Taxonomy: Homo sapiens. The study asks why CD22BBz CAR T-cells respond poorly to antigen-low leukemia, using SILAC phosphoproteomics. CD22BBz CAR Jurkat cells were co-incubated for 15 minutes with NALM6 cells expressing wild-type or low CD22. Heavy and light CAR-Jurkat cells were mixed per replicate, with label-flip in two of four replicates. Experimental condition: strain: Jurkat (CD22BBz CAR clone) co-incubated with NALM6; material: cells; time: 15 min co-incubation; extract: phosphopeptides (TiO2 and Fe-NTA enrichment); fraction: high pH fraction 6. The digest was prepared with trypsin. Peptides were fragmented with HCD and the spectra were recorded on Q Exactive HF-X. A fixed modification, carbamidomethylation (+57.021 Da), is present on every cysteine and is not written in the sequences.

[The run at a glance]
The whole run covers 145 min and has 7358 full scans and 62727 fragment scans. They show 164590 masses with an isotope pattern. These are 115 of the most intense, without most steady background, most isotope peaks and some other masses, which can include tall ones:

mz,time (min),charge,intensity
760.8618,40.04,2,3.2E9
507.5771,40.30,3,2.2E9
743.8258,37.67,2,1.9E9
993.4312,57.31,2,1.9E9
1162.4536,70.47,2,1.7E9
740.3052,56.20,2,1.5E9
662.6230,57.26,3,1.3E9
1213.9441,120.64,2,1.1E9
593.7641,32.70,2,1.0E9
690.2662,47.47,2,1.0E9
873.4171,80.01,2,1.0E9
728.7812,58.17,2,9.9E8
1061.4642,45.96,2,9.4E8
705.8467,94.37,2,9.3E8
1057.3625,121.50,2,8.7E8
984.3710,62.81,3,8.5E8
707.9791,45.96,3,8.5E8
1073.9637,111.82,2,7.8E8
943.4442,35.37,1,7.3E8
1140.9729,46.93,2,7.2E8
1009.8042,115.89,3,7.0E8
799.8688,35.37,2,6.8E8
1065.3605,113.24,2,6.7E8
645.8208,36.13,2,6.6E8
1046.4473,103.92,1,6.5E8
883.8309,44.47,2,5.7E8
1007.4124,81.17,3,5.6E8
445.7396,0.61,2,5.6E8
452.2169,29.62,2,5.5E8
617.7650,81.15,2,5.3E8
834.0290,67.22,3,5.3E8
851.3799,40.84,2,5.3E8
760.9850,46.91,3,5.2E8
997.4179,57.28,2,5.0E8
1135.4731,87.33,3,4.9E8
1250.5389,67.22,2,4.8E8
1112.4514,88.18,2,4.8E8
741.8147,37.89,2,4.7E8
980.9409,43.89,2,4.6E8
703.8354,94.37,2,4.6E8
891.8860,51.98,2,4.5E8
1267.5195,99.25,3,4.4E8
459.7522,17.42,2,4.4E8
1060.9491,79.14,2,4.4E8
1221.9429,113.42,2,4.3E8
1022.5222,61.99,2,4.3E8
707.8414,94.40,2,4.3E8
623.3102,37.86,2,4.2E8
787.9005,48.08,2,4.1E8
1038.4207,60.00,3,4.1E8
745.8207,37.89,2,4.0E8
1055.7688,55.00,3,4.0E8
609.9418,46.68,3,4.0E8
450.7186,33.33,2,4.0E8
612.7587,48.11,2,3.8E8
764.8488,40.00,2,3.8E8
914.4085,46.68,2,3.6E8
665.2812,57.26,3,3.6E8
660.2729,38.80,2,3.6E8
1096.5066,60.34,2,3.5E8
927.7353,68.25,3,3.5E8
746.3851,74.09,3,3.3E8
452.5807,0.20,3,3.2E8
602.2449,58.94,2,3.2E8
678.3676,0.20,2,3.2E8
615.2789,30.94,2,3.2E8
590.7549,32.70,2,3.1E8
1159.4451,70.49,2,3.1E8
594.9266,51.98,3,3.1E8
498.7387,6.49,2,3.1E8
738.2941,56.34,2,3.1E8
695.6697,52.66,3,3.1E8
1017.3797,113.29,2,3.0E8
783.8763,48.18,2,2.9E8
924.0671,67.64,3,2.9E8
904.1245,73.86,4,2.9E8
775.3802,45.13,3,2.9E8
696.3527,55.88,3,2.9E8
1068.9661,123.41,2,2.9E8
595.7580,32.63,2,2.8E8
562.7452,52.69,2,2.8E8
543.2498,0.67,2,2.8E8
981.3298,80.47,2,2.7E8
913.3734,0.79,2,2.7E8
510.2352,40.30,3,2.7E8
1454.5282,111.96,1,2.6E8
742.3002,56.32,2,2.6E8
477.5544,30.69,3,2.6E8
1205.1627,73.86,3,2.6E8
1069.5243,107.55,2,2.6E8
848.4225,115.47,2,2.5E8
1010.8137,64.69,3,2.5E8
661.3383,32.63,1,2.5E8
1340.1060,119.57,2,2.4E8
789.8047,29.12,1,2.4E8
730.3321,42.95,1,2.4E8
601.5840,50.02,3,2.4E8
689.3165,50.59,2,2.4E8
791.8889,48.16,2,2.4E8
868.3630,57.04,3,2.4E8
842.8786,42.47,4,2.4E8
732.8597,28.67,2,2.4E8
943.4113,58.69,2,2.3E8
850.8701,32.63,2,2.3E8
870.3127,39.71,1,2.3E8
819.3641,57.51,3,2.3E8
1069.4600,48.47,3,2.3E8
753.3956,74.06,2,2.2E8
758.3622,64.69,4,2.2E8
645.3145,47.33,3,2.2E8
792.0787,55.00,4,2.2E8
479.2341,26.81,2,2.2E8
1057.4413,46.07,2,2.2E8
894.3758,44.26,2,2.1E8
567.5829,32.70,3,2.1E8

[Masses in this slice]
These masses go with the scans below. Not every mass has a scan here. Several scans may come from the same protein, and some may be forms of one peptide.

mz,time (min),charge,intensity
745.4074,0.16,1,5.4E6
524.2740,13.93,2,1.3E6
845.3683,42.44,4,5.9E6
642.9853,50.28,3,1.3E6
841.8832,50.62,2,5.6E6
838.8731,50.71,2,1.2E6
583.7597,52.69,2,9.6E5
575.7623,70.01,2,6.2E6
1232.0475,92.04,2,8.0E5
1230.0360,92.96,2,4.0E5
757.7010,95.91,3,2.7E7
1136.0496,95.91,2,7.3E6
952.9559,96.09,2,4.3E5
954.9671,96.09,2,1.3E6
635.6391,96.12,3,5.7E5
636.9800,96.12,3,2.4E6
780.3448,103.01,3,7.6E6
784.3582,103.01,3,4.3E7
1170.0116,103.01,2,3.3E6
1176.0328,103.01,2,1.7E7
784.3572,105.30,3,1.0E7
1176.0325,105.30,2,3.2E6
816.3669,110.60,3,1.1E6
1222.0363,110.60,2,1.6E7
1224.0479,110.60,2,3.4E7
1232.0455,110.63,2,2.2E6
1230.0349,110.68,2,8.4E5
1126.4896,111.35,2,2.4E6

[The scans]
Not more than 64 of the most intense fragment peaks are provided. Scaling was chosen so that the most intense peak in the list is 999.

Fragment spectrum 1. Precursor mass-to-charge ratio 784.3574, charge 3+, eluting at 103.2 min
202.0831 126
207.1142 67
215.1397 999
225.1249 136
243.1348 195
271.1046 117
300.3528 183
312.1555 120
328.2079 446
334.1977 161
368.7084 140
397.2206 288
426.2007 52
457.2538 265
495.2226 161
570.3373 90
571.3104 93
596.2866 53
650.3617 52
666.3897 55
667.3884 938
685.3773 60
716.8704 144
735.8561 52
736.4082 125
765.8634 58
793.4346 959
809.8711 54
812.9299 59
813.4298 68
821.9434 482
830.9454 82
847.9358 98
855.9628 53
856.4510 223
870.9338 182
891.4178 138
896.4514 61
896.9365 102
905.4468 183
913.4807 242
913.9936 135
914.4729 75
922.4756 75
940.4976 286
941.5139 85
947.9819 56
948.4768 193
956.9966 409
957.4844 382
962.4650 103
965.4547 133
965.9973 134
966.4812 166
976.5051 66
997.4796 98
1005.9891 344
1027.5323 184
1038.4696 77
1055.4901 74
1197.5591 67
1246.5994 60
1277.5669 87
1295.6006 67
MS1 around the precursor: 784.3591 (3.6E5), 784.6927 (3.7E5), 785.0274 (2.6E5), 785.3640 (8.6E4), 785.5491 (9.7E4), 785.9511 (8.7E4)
Rank 1: ELSNS[Phospho]PLR[Label:13C(6)]ENSFGS[Phospho]PLEFR[Label:13C(6)]
Match probability: 0.99
Runners-up: n/a
Fragment matches:
  328.21 y2
  457.25 y3
  570.34 y4
  667.39 y5
  334.20 y5^2
  891.42 y7
  1038.47 y8
  765.86 y12^2
  870.93 y14^2
  243.13 b2
  650.36 y5-17
  736.41 y6-98
  368.71 y6-98^2
  793.43 y7-98
  397.22 y7-98^2
  940.50 y8-98
  1027.53 y9-98
  716.87 y12-98^2
  821.94 y14-98^2
  905.45 y15-98^2
  962.47 y16-98^2
  1005.99 y17-98^2
  225.12 b2-18
  312.16 b3-18
  426.20 b4-18
  965.45 b8-18
  215.14 a2
  202.08 int(SN)

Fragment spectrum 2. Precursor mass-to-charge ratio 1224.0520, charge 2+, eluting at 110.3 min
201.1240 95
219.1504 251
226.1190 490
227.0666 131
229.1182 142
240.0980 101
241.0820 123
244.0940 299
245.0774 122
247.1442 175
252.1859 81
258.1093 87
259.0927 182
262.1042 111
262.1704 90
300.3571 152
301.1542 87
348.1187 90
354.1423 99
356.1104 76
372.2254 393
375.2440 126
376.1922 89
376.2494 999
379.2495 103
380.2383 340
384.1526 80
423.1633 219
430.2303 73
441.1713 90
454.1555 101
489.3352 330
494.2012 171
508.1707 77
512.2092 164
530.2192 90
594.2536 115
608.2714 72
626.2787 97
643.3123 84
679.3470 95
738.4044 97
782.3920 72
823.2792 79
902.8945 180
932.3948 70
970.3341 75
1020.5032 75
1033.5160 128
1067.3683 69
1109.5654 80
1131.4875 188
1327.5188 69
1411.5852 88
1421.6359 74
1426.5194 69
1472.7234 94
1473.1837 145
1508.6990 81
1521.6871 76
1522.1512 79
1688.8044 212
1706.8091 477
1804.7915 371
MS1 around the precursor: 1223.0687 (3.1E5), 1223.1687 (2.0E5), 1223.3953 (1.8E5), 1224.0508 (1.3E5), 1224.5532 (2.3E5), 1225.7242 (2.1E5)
Rank 1: EQNSALPTSS[Phospho]QDEELMEVVEK[Label:2H(4)]
Match probability: 0.45
Runners-up: EQNSALPTS[Phospho]SQDEELMEVVEK[Label:2H(4)] (prob. 0.40)
Fragment matches for the first candidate:
  379.25 y3
  738.40 y6
  1109.57 y9
  1804.79 y15
  902.89 y15^2
  258.11 b2
  530.22 b5
  643.31 b6
  262.17 y2-18
  1508.70 y13-98
  1706.81 y15-98
  240.10 b2-18
  241.08 b2-17
  354.14 b3-18
  441.17 b4-18
  512.21 b5-18
  626.28 b6-17

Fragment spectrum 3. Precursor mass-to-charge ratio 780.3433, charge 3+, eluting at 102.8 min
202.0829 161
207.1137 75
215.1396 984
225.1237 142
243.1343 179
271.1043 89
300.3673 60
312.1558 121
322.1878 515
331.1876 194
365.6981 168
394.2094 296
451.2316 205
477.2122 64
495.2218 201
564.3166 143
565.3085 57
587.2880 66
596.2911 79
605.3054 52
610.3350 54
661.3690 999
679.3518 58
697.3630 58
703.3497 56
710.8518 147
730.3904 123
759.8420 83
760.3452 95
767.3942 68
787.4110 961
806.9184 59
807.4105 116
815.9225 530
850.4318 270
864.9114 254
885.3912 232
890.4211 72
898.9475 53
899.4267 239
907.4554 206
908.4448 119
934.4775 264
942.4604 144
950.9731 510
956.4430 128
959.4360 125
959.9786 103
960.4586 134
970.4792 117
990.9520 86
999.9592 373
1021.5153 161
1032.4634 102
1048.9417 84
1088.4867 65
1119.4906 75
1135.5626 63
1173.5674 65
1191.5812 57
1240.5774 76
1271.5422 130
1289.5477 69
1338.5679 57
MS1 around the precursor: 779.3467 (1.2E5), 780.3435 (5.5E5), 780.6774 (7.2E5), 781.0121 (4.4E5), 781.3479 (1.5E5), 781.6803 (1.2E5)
Against scan 1, this peptide measures about 12.04 Da lighter. The peaks in common include that scan's b2. Moved by the same mass, divided by the ion's charge: that scan's y12^2 to 759.84, y14^2 to 864.91.
Rank 1: ELSNS[Phospho]PLRENSFGS[Phospho]PLEFR
Match probability: 0.99
Runners-up: n/a
Fragment matches:
  322.19 y2
  451.23 y3
  564.32 y4
  661.37 y5
  331.19 y5^2
  885.39 y7
  1032.46 y8
  1119.49 y9
  759.84 y12^2
  864.91 y14^2
  1048.94 y17^2
  243.13 b2
  730.39 y6-98
  365.70 y6-98^2
  787.41 y7-98
  394.21 y7-98^2
  934.48 y8-98
  1021.52 y9-98
  1135.56 y10-98
  710.85 y12-98^2
  767.39 y13-98^2
  815.92 y14-98^2
  899.43 y15-98^2
  956.44 y16-98^2
  999.96 y17-98^2
  225.12 b2-18
  312.16 b3-18
  959.44 b8-18
  1088.49 b9-18
  1289.55 b11-18
  215.14 a2
  202.08 int(SN)
  610.34 int(PLREN)
  697.36 int(PLRENS)
  760.35 y12^2 iso1

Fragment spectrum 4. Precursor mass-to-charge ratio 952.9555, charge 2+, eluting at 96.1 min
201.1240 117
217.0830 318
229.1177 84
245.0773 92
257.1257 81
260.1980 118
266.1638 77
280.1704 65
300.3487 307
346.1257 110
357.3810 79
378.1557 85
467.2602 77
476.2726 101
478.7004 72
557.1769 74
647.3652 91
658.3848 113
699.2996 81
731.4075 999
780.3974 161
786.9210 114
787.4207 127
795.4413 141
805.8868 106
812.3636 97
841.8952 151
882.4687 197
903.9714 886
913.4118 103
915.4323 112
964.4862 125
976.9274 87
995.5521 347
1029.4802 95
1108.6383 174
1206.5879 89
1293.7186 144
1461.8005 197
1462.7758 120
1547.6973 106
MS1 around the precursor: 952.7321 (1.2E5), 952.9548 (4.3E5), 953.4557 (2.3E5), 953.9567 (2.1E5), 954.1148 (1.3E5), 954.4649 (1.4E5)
Rank 1: SEEPAGQILSHLS[Phospho]SELK
Match probability: 0.90
Runners-up: n/a
Fragment matches:
  260.20 y2
  476.27 y4
  780.40 y14^2
  217.08 b2
  346.13 b3
  699.30 b7
  658.38 y6-98
  795.44 y7-98
  882.47 y8-98
  995.55 y9-98
  1108.64 y10-98
  1293.72 y12-98
  647.37 y12-98^2
  1461.80 y14-98
  731.41 y14-98^2
  903.97 parent-98^2
  201.12 int(LS)
  257.13 int(AGQ)
  467.26 int(PAGQI)

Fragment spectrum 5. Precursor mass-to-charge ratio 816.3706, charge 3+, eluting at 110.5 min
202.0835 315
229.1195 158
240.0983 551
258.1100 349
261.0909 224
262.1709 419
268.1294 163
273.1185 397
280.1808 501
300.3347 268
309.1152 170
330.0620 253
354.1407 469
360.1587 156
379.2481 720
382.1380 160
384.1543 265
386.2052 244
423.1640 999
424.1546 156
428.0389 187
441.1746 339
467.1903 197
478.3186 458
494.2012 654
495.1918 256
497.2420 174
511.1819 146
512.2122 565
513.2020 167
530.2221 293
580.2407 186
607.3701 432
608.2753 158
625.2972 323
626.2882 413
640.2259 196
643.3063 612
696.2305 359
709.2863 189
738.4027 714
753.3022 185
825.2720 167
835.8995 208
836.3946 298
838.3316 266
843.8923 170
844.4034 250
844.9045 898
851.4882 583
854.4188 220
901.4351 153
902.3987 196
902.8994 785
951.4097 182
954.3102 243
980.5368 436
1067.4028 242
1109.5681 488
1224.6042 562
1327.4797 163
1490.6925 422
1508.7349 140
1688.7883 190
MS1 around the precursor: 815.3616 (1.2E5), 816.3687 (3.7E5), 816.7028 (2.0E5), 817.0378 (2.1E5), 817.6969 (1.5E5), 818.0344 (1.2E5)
Rank 1: EQNSALPTS[Phospho]SQDEELMEVVEK[Label:2H(4)]
Match probability: 0.55
Runners-up: EQNSALPTSS[Phospho]QDEELMEVVEK[Label:2H(4)] (prob. 0.30); EQNSALPT[Phospho]SSQDEELMEVVEK[Label:2H(4)] (prob. 0.10)
Fragment matches for the first candidate:
  280.18 y2
  379.25 y3
  478.32 y4
  738.40 y6
  851.49 y7
  980.54 y8
  1109.57 y9
  1224.60 y10
  902.90 y15^2
  258.11 b2
  530.22 b5
  643.31 b6
  262.17 y2-18
  240.10 b2-18
  354.14 b3-18
  441.17 b4-18
  512.21 b5-18
  513.20 b5-17
  625.30 b6-18
  202.08 int(NS)
  229.12 int(EV)
  261.09 int(ME)
  273.12 int(NSA)
  360.16 int(MEV)
  386.21 int(NSAL)
  696.23 int(PTS[Phospho]SQD)

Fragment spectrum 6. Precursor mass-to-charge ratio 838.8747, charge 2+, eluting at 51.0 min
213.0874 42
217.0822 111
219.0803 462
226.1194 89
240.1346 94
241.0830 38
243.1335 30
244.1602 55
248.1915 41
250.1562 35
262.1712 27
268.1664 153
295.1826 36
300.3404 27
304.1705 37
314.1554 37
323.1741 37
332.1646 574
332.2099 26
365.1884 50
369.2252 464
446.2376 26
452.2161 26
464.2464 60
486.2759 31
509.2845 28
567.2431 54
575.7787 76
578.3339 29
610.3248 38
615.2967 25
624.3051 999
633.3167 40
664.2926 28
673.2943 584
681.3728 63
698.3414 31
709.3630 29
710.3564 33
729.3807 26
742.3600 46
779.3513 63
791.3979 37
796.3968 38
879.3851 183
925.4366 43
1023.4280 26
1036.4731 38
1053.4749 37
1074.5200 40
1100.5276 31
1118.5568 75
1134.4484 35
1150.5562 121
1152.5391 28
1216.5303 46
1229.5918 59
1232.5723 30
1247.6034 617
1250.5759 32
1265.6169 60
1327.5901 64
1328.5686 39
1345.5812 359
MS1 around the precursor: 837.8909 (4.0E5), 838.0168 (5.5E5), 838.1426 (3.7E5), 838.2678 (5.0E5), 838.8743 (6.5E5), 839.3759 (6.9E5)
Rank 1: M[Oxidation]ALPPQEDATAS[Phospho]PPR
Match probability: 0.98
Runners-up: n/a
Fragment matches:
  369.23 y3
  779.35 y7
  1345.58 y12
  673.29 y12^2
  219.08 b2
  332.16 b3
  509.28 y5-98
  681.37 y7-98
  796.40 y8-98
  925.44 y9-98
  1134.45 y10-17
  1150.56 y11-98
  575.78 y11-98^2
  1247.60 y12-98
  624.31 y12-98^2
  664.29 y12-18^2
  268.17 b3-64
  314.16 b3-18
  304.17 a3
  226.12 int(PQ)
  323.17 int(PPQ)
  452.22 int(PPQE)
  567.24 int(PPQED)

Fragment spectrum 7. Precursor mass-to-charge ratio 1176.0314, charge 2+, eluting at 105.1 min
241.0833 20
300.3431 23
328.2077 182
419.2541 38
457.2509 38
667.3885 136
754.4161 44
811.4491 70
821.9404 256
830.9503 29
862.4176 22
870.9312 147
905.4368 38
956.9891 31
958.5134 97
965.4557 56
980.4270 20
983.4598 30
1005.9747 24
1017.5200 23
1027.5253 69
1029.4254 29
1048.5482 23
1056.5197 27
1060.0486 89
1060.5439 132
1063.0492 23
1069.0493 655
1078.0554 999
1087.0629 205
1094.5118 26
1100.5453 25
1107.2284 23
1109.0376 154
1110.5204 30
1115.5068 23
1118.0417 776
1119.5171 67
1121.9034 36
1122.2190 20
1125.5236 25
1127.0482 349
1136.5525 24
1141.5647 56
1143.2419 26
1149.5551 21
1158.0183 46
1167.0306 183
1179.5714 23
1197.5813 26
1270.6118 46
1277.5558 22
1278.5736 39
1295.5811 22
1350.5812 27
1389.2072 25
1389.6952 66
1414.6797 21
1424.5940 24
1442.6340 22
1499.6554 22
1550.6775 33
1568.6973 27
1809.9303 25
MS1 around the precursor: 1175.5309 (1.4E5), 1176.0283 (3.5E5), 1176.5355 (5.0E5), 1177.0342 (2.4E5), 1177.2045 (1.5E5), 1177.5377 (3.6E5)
Same neutral mass as scan 1, at another charge, but 2 min later. A modification may sit on another residue here, which would move the fragments between the two sites. Recurring here: scan 1's y2, y3, y5 and y14^2.
Rank 1: ELSNS[Phospho]PLR[Label:13C(6)]ENS[Phospho]FGSPLEFR[Label:13C(6)]
Match probability: 0.95
Runners-up: n/a
Fragment matches:
  328.21 y2
  457.25 y3
  667.39 y5
  754.42 y6
  811.45 y7
  958.51 y8
  1125.52 y9
  870.93 y14^2
  983.46 b8
  1027.53 y9-98
  1141.56 y10-98
  1270.61 y11-98
  1350.58 y11-18
  821.94 y14-98^2
  862.42 y14-17^2
  905.44 y15-98^2
  1005.97 y17-98^2
  965.46 b8-18
  1094.51 b9-18
  1295.58 b11-98
  1442.63 b12-98
  1499.66 b13-98
  1127.05 parent-98^2
  1167.03 parent-18^2

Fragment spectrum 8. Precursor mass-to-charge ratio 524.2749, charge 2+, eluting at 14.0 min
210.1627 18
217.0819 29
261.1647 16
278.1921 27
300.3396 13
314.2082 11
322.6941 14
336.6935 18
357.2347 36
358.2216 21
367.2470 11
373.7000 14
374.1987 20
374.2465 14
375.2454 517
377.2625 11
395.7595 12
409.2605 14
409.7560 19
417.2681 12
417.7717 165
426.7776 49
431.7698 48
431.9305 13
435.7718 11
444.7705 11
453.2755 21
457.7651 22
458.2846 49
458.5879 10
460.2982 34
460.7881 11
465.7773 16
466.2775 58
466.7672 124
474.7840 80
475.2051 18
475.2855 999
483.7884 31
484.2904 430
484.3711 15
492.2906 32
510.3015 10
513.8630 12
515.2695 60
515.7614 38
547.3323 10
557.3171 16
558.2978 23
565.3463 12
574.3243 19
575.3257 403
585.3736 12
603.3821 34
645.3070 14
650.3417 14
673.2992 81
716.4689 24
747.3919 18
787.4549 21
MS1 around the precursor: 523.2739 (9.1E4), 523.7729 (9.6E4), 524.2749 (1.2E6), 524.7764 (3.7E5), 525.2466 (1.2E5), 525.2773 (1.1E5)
Rank 1: DTLR[Label:13C(6)]T[Phospho]PPR[Label:13C(6)]
Match probability: 0.99
Runners-up: n/a
Fragment matches:
  278.19 y2
  375.25 y3
  466.77 y7^2
  217.08 b2
  492.29 b4
  673.30 b5
  261.16 y2-17
  357.23 y3-18
  358.22 y3-17
  458.28 y4-98
  367.25 y6-98^2
  417.77 y7-98^2
  575.33 b5-98
  336.69 b6-98^2
  645.31 a5
  475.29 parent-98^2
  515.27 parent-18^2
  515.76 parent-17^2
  377.26 int(TLR[Label:13C(6)])

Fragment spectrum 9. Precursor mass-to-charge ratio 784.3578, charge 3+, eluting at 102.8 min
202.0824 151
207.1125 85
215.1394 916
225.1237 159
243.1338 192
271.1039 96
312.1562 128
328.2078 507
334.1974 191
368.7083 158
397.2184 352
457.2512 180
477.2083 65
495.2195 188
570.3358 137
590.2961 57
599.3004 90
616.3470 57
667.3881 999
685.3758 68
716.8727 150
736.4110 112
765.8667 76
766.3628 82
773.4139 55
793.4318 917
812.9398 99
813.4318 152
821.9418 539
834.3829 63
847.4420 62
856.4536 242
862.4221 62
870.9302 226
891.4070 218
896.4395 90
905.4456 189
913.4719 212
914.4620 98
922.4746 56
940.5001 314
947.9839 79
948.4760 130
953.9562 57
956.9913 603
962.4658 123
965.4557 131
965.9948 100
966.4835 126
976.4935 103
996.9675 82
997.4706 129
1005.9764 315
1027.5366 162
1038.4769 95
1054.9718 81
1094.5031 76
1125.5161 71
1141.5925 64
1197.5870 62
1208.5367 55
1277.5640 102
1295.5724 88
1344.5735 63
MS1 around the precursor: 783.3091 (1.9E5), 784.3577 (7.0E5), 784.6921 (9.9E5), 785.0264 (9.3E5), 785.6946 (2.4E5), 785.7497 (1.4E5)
Same precursor as scan 1 and at about the same time. Shared peaks include scan 1's y3, y4, y5, y5^2, y7, y8, y12^2 and y14^2.
Rank 1: ELSNS[Phospho]PLR[Label:13C(6)]ENSFGS[Phospho]PLEFR[Label:13C(6)]
Match probability: 0.98
Runners-up: n/a
Fragment matches:
  328.21 y2
  457.25 y3
  570.34 y4
  667.39 y5
  334.20 y5^2
  834.38 y6
  891.41 y7
  1038.48 y8
  1125.52 y9
  765.87 y12^2
  870.93 y14^2
  1054.97 y17^2
  243.13 b2
  736.41 y6-98
  368.71 y6-98^2
  793.43 y7-98
  397.22 y7-98^2
  940.50 y8-98
  1027.54 y9-98
  716.87 y12-98^2
  773.41 y13-98^2
  821.94 y14-98^2
  862.42 y14-17^2
  905.45 y15-98^2
  962.47 y16-98^2
  1005.98 y17-98^2
  225.12 b2-18
  312.16 b3-18
  965.46 b8-18
  1094.50 b9-18
  1208.54 b10-18
  1295.57 b11-18
  215.14 a2
  202.08 int(SN)
  766.36 y12^2 iso1

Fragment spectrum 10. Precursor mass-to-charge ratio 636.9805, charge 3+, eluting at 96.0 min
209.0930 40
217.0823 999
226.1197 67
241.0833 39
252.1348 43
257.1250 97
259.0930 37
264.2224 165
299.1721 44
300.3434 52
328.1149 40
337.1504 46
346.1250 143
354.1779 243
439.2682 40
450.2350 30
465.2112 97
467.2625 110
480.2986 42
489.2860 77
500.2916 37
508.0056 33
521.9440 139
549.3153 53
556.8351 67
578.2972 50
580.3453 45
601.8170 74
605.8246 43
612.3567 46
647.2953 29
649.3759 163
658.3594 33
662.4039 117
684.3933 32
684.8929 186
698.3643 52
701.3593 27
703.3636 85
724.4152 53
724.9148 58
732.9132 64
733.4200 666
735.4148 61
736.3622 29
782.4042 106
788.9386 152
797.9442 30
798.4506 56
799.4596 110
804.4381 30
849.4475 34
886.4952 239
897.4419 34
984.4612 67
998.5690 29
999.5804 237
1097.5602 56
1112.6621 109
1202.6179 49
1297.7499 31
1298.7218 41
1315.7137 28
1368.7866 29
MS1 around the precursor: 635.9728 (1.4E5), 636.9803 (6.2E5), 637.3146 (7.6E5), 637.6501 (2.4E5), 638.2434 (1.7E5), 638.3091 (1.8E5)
Against scan 4, the neutral mass is about 4.02 Da heavier. The peaks in common include scan 4's b2 and b3. Moved by the same mass, divided by the ion's charge: scan 4's y2 to 264.22, y4 to 480.30, y14^2 to 782.40.
Rank 1: SEEPAGQILSHLS[Phospho]SELK[Label:2H(4)]
Match probability: 0.95
Runners-up: n/a
Fragment matches:
  264.22 y2
  480.30 y4
  647.30 y5
  897.44 y7
  1097.56 y9
  605.82 y10^2
  698.36 y12^2
  782.40 y14^2
  521.94 y14^3
  217.08 b2
  346.13 b3
  549.32 y5-98
  662.40 y6-98
  799.46 y7-98
  886.50 y8-98
  999.58 y9-98
  500.29 y9-98^2
  1112.66 y10-98
  556.84 y10-98^2
  1297.75 y12-98
  649.38 y12-98^2
  1368.79 y13-98
  684.89 y13-98^2
  733.42 y14-98^2
  797.94 y15-98^2
  328.11 b3-18
  226.12 int(PAG)
  241.08 int(EE-18)
  257.13 int(AGQ)
  259.09 int(EE)
  299.17 int(GQI)
  354.18 int(PAGQ)
  467.26 int(PAGQI)
  580.35 int(PAGQIL)
  798.45 y15-98^2 iso1

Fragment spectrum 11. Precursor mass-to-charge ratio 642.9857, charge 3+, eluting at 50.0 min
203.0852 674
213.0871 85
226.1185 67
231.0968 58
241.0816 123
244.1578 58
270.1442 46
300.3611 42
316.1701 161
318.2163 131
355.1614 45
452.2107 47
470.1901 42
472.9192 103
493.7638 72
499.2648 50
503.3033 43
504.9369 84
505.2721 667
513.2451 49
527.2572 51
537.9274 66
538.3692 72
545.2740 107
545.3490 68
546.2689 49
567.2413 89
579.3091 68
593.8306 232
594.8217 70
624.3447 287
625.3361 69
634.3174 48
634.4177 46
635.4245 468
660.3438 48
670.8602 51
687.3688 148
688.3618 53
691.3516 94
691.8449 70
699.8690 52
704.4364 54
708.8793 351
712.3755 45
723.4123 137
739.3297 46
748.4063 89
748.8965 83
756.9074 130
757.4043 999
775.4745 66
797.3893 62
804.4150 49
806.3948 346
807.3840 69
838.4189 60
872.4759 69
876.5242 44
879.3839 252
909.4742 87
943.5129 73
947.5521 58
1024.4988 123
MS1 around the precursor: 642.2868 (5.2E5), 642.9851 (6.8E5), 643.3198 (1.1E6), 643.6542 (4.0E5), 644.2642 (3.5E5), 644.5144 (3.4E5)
Rank 1: MALPPQEDATAS[Phospho]PPR[Label:13C(6)]QK[Label:2H(4)]
Match probability: 0.95
Runners-up: n/a
Fragment matches:
  538.37 y4
  635.42 y5
  318.22 y5^2
  806.39 y14^2
  203.09 b2
  316.17 b3
  876.52 y8-98
  708.88 y13-98^2
  757.40 y14-98^2
  797.39 y14-18^2
  226.12 int(PQ)
  355.16 int(PQE)
  470.19 int(PQED)
  567.24 int(PPQED)

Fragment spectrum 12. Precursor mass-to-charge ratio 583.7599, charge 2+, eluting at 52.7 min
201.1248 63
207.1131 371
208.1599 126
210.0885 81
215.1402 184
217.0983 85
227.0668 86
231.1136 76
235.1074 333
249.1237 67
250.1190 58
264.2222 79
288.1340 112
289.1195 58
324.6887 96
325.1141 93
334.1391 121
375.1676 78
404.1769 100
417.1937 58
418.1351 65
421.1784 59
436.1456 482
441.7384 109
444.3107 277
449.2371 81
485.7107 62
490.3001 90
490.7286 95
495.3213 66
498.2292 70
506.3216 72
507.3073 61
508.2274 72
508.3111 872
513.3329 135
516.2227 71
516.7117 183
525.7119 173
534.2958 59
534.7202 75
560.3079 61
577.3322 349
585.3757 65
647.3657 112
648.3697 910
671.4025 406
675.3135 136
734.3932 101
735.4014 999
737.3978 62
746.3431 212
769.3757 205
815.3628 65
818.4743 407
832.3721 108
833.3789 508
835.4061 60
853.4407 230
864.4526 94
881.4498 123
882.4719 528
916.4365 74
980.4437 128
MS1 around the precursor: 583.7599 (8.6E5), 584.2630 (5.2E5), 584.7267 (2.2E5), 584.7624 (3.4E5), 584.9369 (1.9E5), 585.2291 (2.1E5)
Rank 1: GEFSAS[Phospho]PM[Oxidation]LK[Label:2H(4)]
Match probability: 0.99
Runners-up: n/a
Fragment matches:
  264.22 y2
  508.31 y4
  675.31 y5
  746.34 y6
  833.38 y7
  417.19 y7^2
  980.44 y8
  490.73 y8^2
  334.14 b3
  421.18 b4
  444.31 y4-64
  490.30 y4-18
  577.33 y5-98
  648.37 y6-98
  324.69 y6-98^2
  735.40 y7-98
  769.38 y7-64
  815.36 y7-18
  882.47 y8-98
  441.74 y8-98^2
  207.11 int(FS-28)
  217.10 int(FS-18)
  235.11 int(FS)

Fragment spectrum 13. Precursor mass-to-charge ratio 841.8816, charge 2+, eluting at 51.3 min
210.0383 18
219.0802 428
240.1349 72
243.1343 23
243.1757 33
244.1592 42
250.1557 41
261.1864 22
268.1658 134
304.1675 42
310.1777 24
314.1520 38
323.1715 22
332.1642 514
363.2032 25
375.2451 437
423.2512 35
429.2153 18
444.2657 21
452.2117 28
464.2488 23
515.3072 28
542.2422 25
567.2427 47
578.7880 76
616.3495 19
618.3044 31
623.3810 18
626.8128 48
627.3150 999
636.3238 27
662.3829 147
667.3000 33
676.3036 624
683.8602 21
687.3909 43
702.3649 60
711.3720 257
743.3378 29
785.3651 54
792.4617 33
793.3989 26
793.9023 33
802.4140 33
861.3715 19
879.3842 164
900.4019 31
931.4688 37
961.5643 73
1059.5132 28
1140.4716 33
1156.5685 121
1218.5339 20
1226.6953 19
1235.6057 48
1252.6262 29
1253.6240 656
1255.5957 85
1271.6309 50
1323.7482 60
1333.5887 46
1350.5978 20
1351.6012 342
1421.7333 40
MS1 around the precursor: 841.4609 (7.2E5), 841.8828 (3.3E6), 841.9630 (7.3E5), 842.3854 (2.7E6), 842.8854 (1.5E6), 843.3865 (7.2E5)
Compared with scan 6, the neutral mass is about 6.01 Da heavier. The peaks in common include that scan's b2 and b3. Moved by the same mass, divided by the ion's charge: scan 6's y3 to 375.25, y7 to 785.37, y12 to 1351.60, y12^2 to 676.30.
Rank 1: M[Oxidation]ALPPQEDATAS[Phospho]PPR[Label:13C(6)]
Match probability: 0.99
Runners-up: n/a
Fragment matches:
  375.25 y3
  542.24 y4
  785.37 y7
  1351.60 y12
  676.30 y12^2
  219.08 b2
  332.16 b3
  429.22 b4
  444.27 y4-98
  515.31 y5-98
  616.35 y6-98
  687.39 y7-98
  802.41 y8-98
  1059.51 y10-98
  1140.47 y10-17
  1156.57 y11-98
  578.79 y11-98^2
  1253.62 y12-98
  1333.59 y12-18
  627.32 y12-98^2
  667.30 y12-18^2
  683.86 y13-98^2
  268.17 b3-64
  314.15 b3-18
  636.32 b6-18
  304.17 a3
  323.17 int(PPQ)
  452.21 int(PPQE)
  567.24 int(PPQED)

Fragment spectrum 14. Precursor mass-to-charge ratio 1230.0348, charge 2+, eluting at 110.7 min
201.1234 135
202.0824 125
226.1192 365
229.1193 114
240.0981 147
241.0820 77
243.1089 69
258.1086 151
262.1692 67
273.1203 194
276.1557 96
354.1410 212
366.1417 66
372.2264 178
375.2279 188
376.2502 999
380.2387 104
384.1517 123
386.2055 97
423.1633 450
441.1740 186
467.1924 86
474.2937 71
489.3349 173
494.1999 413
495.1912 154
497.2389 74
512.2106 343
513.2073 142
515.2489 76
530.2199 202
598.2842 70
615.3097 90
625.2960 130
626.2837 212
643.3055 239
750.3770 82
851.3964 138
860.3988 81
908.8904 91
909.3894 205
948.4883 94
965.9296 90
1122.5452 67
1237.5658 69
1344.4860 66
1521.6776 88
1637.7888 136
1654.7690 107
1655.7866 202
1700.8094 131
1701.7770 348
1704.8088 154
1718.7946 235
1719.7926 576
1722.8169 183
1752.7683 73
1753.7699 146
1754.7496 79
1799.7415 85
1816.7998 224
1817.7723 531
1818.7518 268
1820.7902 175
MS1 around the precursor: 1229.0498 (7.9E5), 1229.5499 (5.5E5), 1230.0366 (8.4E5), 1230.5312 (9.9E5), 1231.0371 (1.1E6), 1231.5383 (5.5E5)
Rank 1: EQNSALPTSS[Phospho]QDEELM[Oxidation]EVVEK
Match probability: 0.40
Runners-up: EQNSALPTS[Phospho]SQDEELM[Oxidation]EVVEK (prob. 0.30); EQNSALPT[Phospho]SSQDEELM[Oxidation]EVVEK (prob. 0.20)
Fragment matches for the first candidate:
  276.16 y2
  375.23 y3
  474.29 y4
  750.38 y6
  908.89 y15^2
  258.11 b2
  530.22 b5
  643.31 b6
  1718.79 y15-98
  1752.77 y15-64
  1799.74 y15-17
  240.10 b2-18
  241.08 b2-17
  354.14 b3-18
  441.17 b4-18
  512.21 b5-18
  625.30 b6-18
  626.28 b6-17
  615.31 a6
  273.12 int(NSA)
  386.21 int(NSAL)
  1753.77 y15-64 iso1

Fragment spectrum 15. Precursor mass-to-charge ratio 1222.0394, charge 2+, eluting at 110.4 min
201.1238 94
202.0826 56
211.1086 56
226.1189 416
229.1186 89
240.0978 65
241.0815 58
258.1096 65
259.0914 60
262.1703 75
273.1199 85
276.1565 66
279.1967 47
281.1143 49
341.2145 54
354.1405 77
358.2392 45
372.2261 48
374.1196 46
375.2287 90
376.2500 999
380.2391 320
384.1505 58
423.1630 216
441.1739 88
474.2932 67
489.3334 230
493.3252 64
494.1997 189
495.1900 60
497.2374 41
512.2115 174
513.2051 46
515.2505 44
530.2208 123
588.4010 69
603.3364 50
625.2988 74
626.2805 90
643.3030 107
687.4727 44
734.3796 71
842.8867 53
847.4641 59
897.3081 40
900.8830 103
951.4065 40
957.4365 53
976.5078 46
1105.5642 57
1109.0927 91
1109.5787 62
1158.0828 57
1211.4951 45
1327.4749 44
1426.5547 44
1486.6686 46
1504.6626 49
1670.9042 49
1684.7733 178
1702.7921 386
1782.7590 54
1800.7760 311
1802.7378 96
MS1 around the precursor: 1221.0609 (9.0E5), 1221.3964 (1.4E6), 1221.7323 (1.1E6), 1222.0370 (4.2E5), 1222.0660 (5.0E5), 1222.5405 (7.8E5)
Rank 1: EQNSALPTSS[Phospho]QDEELMEVVEK
Match probability: 0.50
Runners-up: EQNSALPTS[Phospho]SQDEELMEVVEK (prob. 0.40); EQNSALPT[Phospho]SSQDEELMEVVEK (prob. 0.10)
Fragment matches for the first candidate:
  276.16 y2
  375.23 y3
  474.29 y4
  603.34 y5
  734.38 y6
  847.46 y7
  976.51 y8
  1105.56 y9
  1800.78 y15
  900.88 y15^2
  957.44 y16^2
  258.11 b2
  530.22 b5
  643.30 b6
  1504.66 y13-98
  1702.79 y15-98
  1782.76 y15-18
  240.10 b2-18
  241.08 b2-17
  354.14 b3-18
  441.17 b4-18
  512.21 b5-18
  513.21 b5-17
  625.30 b6-18
  626.28 b6-17
  273.12 int(NSA)
  374.12 int(DEE)

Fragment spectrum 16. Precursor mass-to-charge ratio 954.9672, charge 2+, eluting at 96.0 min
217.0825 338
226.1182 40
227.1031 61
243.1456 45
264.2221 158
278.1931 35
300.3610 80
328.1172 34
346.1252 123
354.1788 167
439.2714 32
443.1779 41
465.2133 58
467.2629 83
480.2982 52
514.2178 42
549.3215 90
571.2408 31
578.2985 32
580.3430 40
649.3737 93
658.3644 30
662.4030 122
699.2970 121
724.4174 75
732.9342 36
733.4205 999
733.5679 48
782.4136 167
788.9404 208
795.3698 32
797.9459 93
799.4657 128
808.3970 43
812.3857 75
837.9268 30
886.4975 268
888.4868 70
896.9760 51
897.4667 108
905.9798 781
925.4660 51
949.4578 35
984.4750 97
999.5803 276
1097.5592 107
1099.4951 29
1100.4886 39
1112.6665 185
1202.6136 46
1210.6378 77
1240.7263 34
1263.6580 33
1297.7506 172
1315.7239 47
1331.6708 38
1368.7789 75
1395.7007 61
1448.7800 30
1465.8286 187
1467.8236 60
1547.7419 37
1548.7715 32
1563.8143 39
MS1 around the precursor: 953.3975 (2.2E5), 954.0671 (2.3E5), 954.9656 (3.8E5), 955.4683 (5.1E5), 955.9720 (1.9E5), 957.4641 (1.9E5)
Same neutral mass as scan 10, at another charge and at about the same time. Shared peaks include that scan's b2, b3, y2, y4, y9 and y14^2.
Rank 1: SEEPAGQILSHLS[Phospho]SELK[Label:2H(4)]
Match probability: 0.98
Runners-up: n/a
Fragment matches:
  264.22 y2
  480.30 y4
  984.48 y8
  1097.56 y9
  1210.64 y10
  1563.81 y14
  782.41 y14^2
  217.08 b2
  346.13 b3
  443.18 b4
  514.22 b5
  571.24 b6
  699.30 b7
  812.39 b8
  925.47 b9
  549.32 y5-98
  662.40 y6-98
  799.47 y7-98
  886.50 y8-98
  999.58 y9-98
  1112.67 y10-98
  1240.73 y11-98
  1297.75 y12-98
  649.37 y12-98^2
  1368.78 y13-98
  1465.83 y14-98
  733.42 y14-98^2
  797.95 y15-98^2
  837.93 y15-18^2
  328.12 b3-18
  1331.67 b13-98
  1547.74 b15-98
  897.47 a9
  905.98 parent-98^2
  226.12 int(PAG)
  227.10 int(EP)
  354.18 int(PAGQ)
  467.26 int(PAGQI)

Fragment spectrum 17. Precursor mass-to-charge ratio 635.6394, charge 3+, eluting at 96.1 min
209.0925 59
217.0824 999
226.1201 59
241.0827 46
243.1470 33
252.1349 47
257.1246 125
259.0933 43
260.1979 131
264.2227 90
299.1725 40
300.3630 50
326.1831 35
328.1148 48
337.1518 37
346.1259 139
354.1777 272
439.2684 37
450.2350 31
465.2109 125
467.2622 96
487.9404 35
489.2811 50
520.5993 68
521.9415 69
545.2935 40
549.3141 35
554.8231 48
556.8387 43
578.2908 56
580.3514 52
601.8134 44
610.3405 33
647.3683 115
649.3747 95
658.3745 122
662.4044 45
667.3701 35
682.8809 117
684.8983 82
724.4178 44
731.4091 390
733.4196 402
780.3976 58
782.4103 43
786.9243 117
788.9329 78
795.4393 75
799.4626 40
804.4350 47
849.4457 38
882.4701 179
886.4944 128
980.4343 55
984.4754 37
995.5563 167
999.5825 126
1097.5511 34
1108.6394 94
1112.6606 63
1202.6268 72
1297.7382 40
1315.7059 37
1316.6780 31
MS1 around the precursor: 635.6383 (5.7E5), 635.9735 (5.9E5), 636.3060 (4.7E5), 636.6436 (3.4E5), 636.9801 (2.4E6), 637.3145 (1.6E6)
Same neutral mass as scan 4, at another charge and at about the same time. Recurring here: that scan's b2, b3, y2 and y14^2.
Rank 1: SEEPAGQILSHLS[Phospho]SELK
Match probability: 0.60
Runners-up: SEEPAGQILSHLSS[Phospho]ELK (prob. 0.40)
Fragment matches for the first candidate:
  260.20 y2
  780.40 y14^2
  520.60 y14^3
  217.08 b2
  346.13 b3
  545.29 y5-98
  658.37 y6-98
  795.44 y7-98
  882.47 y8-98
  995.56 y9-98
  1108.64 y10-98
  554.82 y10-98^2
  647.37 y12-98^2
  682.88 y13-98^2
  731.41 y14-98^2
  328.11 b3-18
  226.12 int(PAG)
  241.08 int(EE-18)
  257.12 int(AGQ)
  259.09 int(EE)
  299.17 int(GQI)
  354.18 int(PAGQ)
  467.26 int(PAGQI)
  580.35 int(PAGQIL)

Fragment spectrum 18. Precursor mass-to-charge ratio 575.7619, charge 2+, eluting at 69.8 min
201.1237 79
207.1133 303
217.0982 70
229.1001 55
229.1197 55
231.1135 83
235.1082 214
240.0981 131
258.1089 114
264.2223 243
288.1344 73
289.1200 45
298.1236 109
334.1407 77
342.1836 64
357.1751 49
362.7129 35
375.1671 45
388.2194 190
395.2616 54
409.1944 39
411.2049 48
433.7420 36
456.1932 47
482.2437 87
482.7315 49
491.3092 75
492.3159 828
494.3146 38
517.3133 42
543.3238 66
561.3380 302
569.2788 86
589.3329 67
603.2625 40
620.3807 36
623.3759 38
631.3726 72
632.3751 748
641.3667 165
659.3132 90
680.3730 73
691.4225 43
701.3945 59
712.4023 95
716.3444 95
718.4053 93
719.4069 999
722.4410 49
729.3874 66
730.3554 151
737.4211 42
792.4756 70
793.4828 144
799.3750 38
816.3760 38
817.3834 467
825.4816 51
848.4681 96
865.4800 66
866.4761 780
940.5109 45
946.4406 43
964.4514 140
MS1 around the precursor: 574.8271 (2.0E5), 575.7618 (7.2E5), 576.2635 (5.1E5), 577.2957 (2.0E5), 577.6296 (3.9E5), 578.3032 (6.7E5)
Relative to scan 12, the neutral mass is about 16.00 Da lighter. The peaks in common include that scan's b3 and y2. Shifted by that mass, divided by the ion's charge: that scan's y4 to 492.32, y5 to 659.31, y6 to 730.36, y7 to 817.38, y7^2 to 409.19.
Rank 1: GEFSAS[Phospho]PMLK[Label:2H(4)]
Match probability: 0.99
Runners-up: n/a
Fragment matches:
  264.22 y2
  395.26 y3
  492.32 y4
  659.31 y5
  730.36 y6
  817.38 y7
  409.19 y7^2
  964.45 y8
  482.73 y8^2
  334.14 b3
  561.34 y5-98
  632.38 y6-98
  719.41 y7-98
  799.38 y7-18
  866.48 y8-98
  946.44 y8-18
  433.74 y8-98^2
  207.11 int(FS-28)
  217.10 int(FS-18)
  229.10 int(PM)
  235.11 int(FS)
  342.18 int(PML)

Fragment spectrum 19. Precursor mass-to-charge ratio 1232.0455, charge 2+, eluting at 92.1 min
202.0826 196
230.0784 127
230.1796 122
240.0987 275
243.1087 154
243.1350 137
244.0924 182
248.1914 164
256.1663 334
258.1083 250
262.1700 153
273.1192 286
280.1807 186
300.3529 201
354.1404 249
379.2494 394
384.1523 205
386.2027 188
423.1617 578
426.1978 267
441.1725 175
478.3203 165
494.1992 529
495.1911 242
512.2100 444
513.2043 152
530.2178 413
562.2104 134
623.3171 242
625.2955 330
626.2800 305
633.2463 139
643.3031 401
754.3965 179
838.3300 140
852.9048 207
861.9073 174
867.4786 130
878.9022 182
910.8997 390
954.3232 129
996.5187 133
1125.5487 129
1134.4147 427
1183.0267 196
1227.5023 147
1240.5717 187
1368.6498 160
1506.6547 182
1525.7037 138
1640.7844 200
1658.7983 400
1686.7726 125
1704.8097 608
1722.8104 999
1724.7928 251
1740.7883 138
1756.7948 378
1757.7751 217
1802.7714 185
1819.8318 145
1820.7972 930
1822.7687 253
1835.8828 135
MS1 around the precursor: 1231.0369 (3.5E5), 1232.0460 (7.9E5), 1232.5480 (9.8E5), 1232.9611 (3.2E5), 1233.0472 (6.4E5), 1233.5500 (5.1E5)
Rank 1: EQNSALPTS[Phospho]SQDEELM[Oxidation]EVVEK[Label:2H(4)]
Match probability: 0.50
Runners-up: EQNSALPTSS[Phospho]QDEELM[Oxidation]EVVEK[Label:2H(4)] (prob. 0.40); EQNSALPT[Phospho]SSQDEELM[Oxidation]EVVEK[Label:2H(4)] (prob. 0.10)
Fragment matches for the first candidate:
  280.18 y2
  379.25 y3
  478.32 y4
  754.40 y6
  867.48 y7
  996.52 y8
  1125.55 y9
  1240.57 y10
  1368.65 y11
  1820.80 y15
  910.90 y15^2
  258.11 b2
  530.22 b5
  643.30 b6
  262.17 y2-18
  1722.81 y15-98
  1802.77 y15-18
  861.91 y15-98^2
  1835.88 y16-98
  240.10 b2-18
  354.14 b3-18
  441.17 b4-18
  512.21 b5-18
  625.30 b6-18
  626.28 b6-17
  202.08 int(NS)
  243.11 int(QN)
  243.14 int(EL)
  244.09 int(QD)
  273.12 int(NSA)
  386.20 int(NSAL)

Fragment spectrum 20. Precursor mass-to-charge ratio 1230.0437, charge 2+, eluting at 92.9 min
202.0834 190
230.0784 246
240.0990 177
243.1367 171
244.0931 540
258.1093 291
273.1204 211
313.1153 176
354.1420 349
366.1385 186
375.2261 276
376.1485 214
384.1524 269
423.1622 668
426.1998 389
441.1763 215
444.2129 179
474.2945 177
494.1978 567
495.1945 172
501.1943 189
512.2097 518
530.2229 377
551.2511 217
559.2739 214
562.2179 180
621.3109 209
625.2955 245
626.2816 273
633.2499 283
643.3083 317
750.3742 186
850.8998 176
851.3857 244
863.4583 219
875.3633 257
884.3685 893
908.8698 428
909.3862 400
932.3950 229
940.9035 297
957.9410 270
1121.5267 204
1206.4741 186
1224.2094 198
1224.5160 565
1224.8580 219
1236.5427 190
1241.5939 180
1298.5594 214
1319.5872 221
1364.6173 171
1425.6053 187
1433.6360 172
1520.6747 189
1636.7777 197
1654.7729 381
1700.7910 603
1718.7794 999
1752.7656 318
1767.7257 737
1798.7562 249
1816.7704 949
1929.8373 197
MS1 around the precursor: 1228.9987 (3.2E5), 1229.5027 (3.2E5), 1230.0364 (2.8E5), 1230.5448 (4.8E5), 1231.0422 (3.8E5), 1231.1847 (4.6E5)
Rank 1: EQNSALPTSS[Phospho]QDEELM[Oxidation]EVVEK
Match probability: 0.75
Runners-up: EQNSALPTS[Phospho]SQDEELM[Oxidation]EVVEK (prob. 0.10)
Fragment matches for the first candidate:
  375.23 y3
  474.29 y4
  750.37 y6
  863.46 y7
  1364.62 y11
  1816.77 y15
  1929.84 y16
  258.11 b2
  530.22 b5
  643.31 b6
  1520.67 y13-98
  1718.78 y15-98
  1752.77 y15-64
  1798.76 y15-18
  240.10 b2-18
  354.14 b3-18
  441.18 b4-18
  512.21 b5-18
  625.30 b6-18
  626.28 b6-17
  1206.47 b11-17
  273.12 int(NSA)

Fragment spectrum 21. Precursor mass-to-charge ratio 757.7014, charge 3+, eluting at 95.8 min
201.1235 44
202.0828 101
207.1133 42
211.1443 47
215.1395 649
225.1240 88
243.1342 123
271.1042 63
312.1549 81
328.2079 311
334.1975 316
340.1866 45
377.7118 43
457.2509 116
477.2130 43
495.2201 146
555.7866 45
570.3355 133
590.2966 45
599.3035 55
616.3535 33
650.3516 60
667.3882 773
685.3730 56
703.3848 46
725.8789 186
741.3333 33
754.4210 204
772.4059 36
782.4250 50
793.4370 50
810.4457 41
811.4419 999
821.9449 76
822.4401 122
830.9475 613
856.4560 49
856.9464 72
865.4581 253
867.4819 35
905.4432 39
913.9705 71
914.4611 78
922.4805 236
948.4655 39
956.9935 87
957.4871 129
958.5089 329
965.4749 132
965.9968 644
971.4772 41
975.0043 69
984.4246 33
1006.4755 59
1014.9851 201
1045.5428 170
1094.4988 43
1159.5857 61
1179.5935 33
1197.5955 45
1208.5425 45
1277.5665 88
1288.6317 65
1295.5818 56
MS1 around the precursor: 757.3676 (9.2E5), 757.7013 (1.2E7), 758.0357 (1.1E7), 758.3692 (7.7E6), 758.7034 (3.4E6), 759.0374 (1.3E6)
Against scan 7, this peptide measures about 79.97 Da lighter. Shared peaks include scan 7's y2, y3, y5, y6, y7 and y8. Shifted by that mass, divided by the ion's charge: scan 7's y9 to 1045.54, y14^2 to 830.95.
Rank 1: ELSNS[Phospho]PLR[Label:13C(6)]ENSFGSPLEFR[Label:13C(6)]
Match probability: 0.99
Runners-up: n/a
Fragment matches:
  328.21 y2
  457.25 y3
  570.34 y4
  667.39 y5
  334.20 y5^2
  754.42 y6
  377.71 y6^2
  811.44 y7
  958.51 y8
  1045.54 y9
  1159.59 y10
  1288.63 y11
  725.88 y12^2
  782.43 y13^2
  830.95 y14^2
  971.48 y16^2
  1014.99 y17^2
  243.13 b2
  793.44 y7-18
  821.94 y14-18^2
  822.44 y14-17^2
  865.46 y15-98^2
  905.44 y15-18^2
  922.48 y16-98^2
  966.00 y17-98^2
  1006.48 y17-17^2
  225.12 b2-18
  312.15 b3-18
  1094.50 b9-18
  1208.54 b10-18
  1295.58 b11-18
  215.14 a2
  201.12 int(LS)
  202.08 int(SN)
  211.14 int(PL)
  340.19 int(PLE)
  616.35 int(PLR[Label:13C(6)]EN)
  703.38 int(PLR[Label:13C(6)]ENS)

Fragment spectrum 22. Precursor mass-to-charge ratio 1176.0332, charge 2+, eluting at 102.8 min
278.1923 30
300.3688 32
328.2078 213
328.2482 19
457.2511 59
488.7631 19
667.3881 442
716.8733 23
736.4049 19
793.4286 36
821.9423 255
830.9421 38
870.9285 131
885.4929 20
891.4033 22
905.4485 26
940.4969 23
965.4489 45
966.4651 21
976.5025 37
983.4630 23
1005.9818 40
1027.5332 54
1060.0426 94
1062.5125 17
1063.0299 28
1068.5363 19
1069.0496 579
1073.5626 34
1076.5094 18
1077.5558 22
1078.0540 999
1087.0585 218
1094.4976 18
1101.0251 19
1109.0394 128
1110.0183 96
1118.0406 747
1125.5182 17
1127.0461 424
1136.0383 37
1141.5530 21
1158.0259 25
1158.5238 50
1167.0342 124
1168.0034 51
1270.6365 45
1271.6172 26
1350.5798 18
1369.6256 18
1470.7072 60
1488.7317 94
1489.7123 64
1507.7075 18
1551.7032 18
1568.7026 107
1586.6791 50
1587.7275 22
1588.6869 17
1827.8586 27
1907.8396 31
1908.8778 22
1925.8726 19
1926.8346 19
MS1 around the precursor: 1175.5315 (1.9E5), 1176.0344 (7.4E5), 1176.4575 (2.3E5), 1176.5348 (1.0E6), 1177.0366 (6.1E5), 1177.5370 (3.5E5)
Same neutral mass as scan 9, in a different charge state and at about the same time. Recurring here: scan 9's y2, y3, y5, y7, y9 and y14^2.
Rank 1: ELSNS[Phospho]PLR[Label:13C(6)]ENSFGS[Phospho]PLEFR[Label:13C(6)]
Match probability: 0.95
Runners-up: n/a
Fragment matches:
  328.21 y2
  457.25 y3
  667.39 y5
  891.40 y7
  1125.52 y9
  870.93 y14^2
  1907.84 y15
  983.46 b8
  736.40 y6-98
  793.43 y7-98
  940.50 y8-98
  1027.53 y9-98
  1350.58 y11-18
  716.87 y12-98^2
  821.94 y14-98^2
  905.45 y15-98^2
  1005.98 y17-98^2
  1062.51 y18-98^2
  885.49 b8-98
  965.45 b8-18
  1094.50 b9-18
  1586.68 b14-98
  1925.87 b17-98
  1127.05 parent-98^2
  1167.03 parent-18^2

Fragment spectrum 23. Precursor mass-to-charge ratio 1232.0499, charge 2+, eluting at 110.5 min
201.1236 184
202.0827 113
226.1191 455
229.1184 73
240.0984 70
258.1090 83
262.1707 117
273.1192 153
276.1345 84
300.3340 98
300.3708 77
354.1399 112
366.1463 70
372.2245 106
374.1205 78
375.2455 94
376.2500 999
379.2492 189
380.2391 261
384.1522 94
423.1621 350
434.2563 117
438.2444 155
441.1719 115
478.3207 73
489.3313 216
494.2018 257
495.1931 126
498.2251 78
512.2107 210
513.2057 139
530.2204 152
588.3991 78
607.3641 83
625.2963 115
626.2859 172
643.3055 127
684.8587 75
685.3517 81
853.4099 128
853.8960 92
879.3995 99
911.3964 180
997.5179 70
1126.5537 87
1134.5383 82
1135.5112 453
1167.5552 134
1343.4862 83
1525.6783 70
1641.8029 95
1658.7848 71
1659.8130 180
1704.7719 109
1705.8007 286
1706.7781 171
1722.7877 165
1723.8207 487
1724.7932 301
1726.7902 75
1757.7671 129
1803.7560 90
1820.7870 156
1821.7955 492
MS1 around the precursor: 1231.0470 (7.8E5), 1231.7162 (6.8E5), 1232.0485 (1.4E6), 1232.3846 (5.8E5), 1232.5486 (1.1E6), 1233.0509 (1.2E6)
Rank 1: EQNSALPTSS[Phospho]QDEELM[Oxidation]EVVEK[Label:2H(4)]
Match probability: 0.45
Runners-up: EQNSALPTS[Phospho]SQDEELM[Oxidation]EVVEK[Label:2H(4)] (prob. 0.30); EQNSALPT[Phospho]SSQDEELM[Oxidation]EVVEK[Label:2H(4)] (prob. 0.15)
Fragment matches for the first candidate:
  379.25 y3
  478.32 y4
  607.36 y5
  1820.79 y15
  258.11 b2
  530.22 b5
  643.31 b6
  262.17 y2-18
  1803.76 y15-17
  240.10 b2-18
  354.14 b3-18
  441.17 b4-18
  512.21 b5-18
  625.30 b6-18
  273.12 int(NSA)
  374.12 int(DEE)

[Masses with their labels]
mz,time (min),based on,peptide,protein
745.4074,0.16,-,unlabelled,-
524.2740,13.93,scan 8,DTLR[Label:13C(6)]T[Phospho]PPR[Label:13C(6)],SRRM2
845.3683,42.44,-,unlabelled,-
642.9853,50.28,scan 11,MALPPQEDATAS[Phospho]PPR[Label:13C(6)]QK[Label:2H(4)],SRRM2
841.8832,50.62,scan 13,M[Oxidation]ALPPQEDATAS[Phospho]PPR[Label:13C(6)],SRRM2
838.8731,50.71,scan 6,M[Oxidation]ALPPQEDATAS[Phospho]PPR,SRRM2
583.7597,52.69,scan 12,GEFSAS[Phospho]PM[Oxidation]LK[Label:2H(4)],SRRM2
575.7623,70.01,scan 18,GEFSAS[Phospho]PMLK[Label:2H(4)],SRRM2
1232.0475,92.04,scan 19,EQNSALPTS[Phospho]SQDEELM[Oxidation]EVVEK[Label:2H(4)] (site uncertain),SRRM2
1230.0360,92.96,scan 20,EQNSALPTSS[Phospho]QDEELM[Oxidation]EVVEK (site uncertain),SRRM2
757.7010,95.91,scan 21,ELSNS[Phospho]PLR[Label:13C(6)]ENSFGSPLEFR[Label:13C(6)],SRRM2
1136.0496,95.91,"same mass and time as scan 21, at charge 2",ELSNS[Phospho]PLR[Label:13C(6)]ENSFGSPLEFR[Label:13C(6)],SRRM2
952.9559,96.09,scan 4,SEEPAGQILSHLS[Phospho]SELK,SRRM2
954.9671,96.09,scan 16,SEEPAGQILSHLS[Phospho]SELK[Label:2H(4)],SRRM2
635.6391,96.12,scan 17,SEEPAGQILSHLS[Phospho]SELK (site uncertain),SRRM2
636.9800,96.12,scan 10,SEEPAGQILSHLS[Phospho]SELK[Label:2H(4)],SRRM2
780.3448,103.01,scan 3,ELSNS[Phospho]PLRENSFGS[Phospho]PLEFR,SRRM2
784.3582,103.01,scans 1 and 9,ELSNS[Phospho]PLR[Label:13C(6)]ENSFGS[Phospho]PLEFR[Label:13C(6)],SRRM2
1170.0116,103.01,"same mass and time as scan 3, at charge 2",ELSNS[Phospho]PLRENSFGS[Phospho]PLEFR,SRRM2
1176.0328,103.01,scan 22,ELSNS[Phospho]PLR[Label:13C(6)]ENSFGS[Phospho]PLEFR[Label:13C(6)],SRRM2
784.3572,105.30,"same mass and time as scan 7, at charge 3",ELSNS[Phospho]PLR[Label:13C(6)]ENS[Phospho]FGSPLEFR[Label:13C(6)],SRRM2
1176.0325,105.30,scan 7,ELSNS[Phospho]PLR[Label:13C(6)]ENS[Phospho]FGSPLEFR[Label:13C(6)],SRRM2
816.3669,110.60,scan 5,EQNSALPTS[Phospho]SQDEELMEVVEK[Label:2H(4)] (site uncertain),SRRM2
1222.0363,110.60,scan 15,EQNSALPTSS[Phospho]QDEELMEVVEK (site uncertain),SRRM2
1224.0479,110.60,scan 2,EQNSALPTSS[Phospho]QDEELMEVVEK[Label:2H(4)] (site uncertain),SRRM2
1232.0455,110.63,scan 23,EQNSALPTSS[Phospho]QDEELM[Oxidation]EVVEK[Label:2H(4)] (site uncertain),SRRM2
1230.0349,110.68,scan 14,EQNSALPTSS[Phospho]QDEELM[Oxidation]EVVEK (site uncertain),SRRM2
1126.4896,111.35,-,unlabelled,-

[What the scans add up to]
- Scans 1, 2, 3, 4, 5, 6, 7, 8, 9, 10, 11, 12, 13, 14, 15, 16, 17, 18, 19, 20, 21, 22 and 23: 7 peptides of Serine/arginine repetitive matrix protein 2 (SRRM2, Q9UQ35). These scans cover residues 1119-1128, 1168-1184, 1204-1211, 1224-1261 and 1316-1334 of its 2752 residues.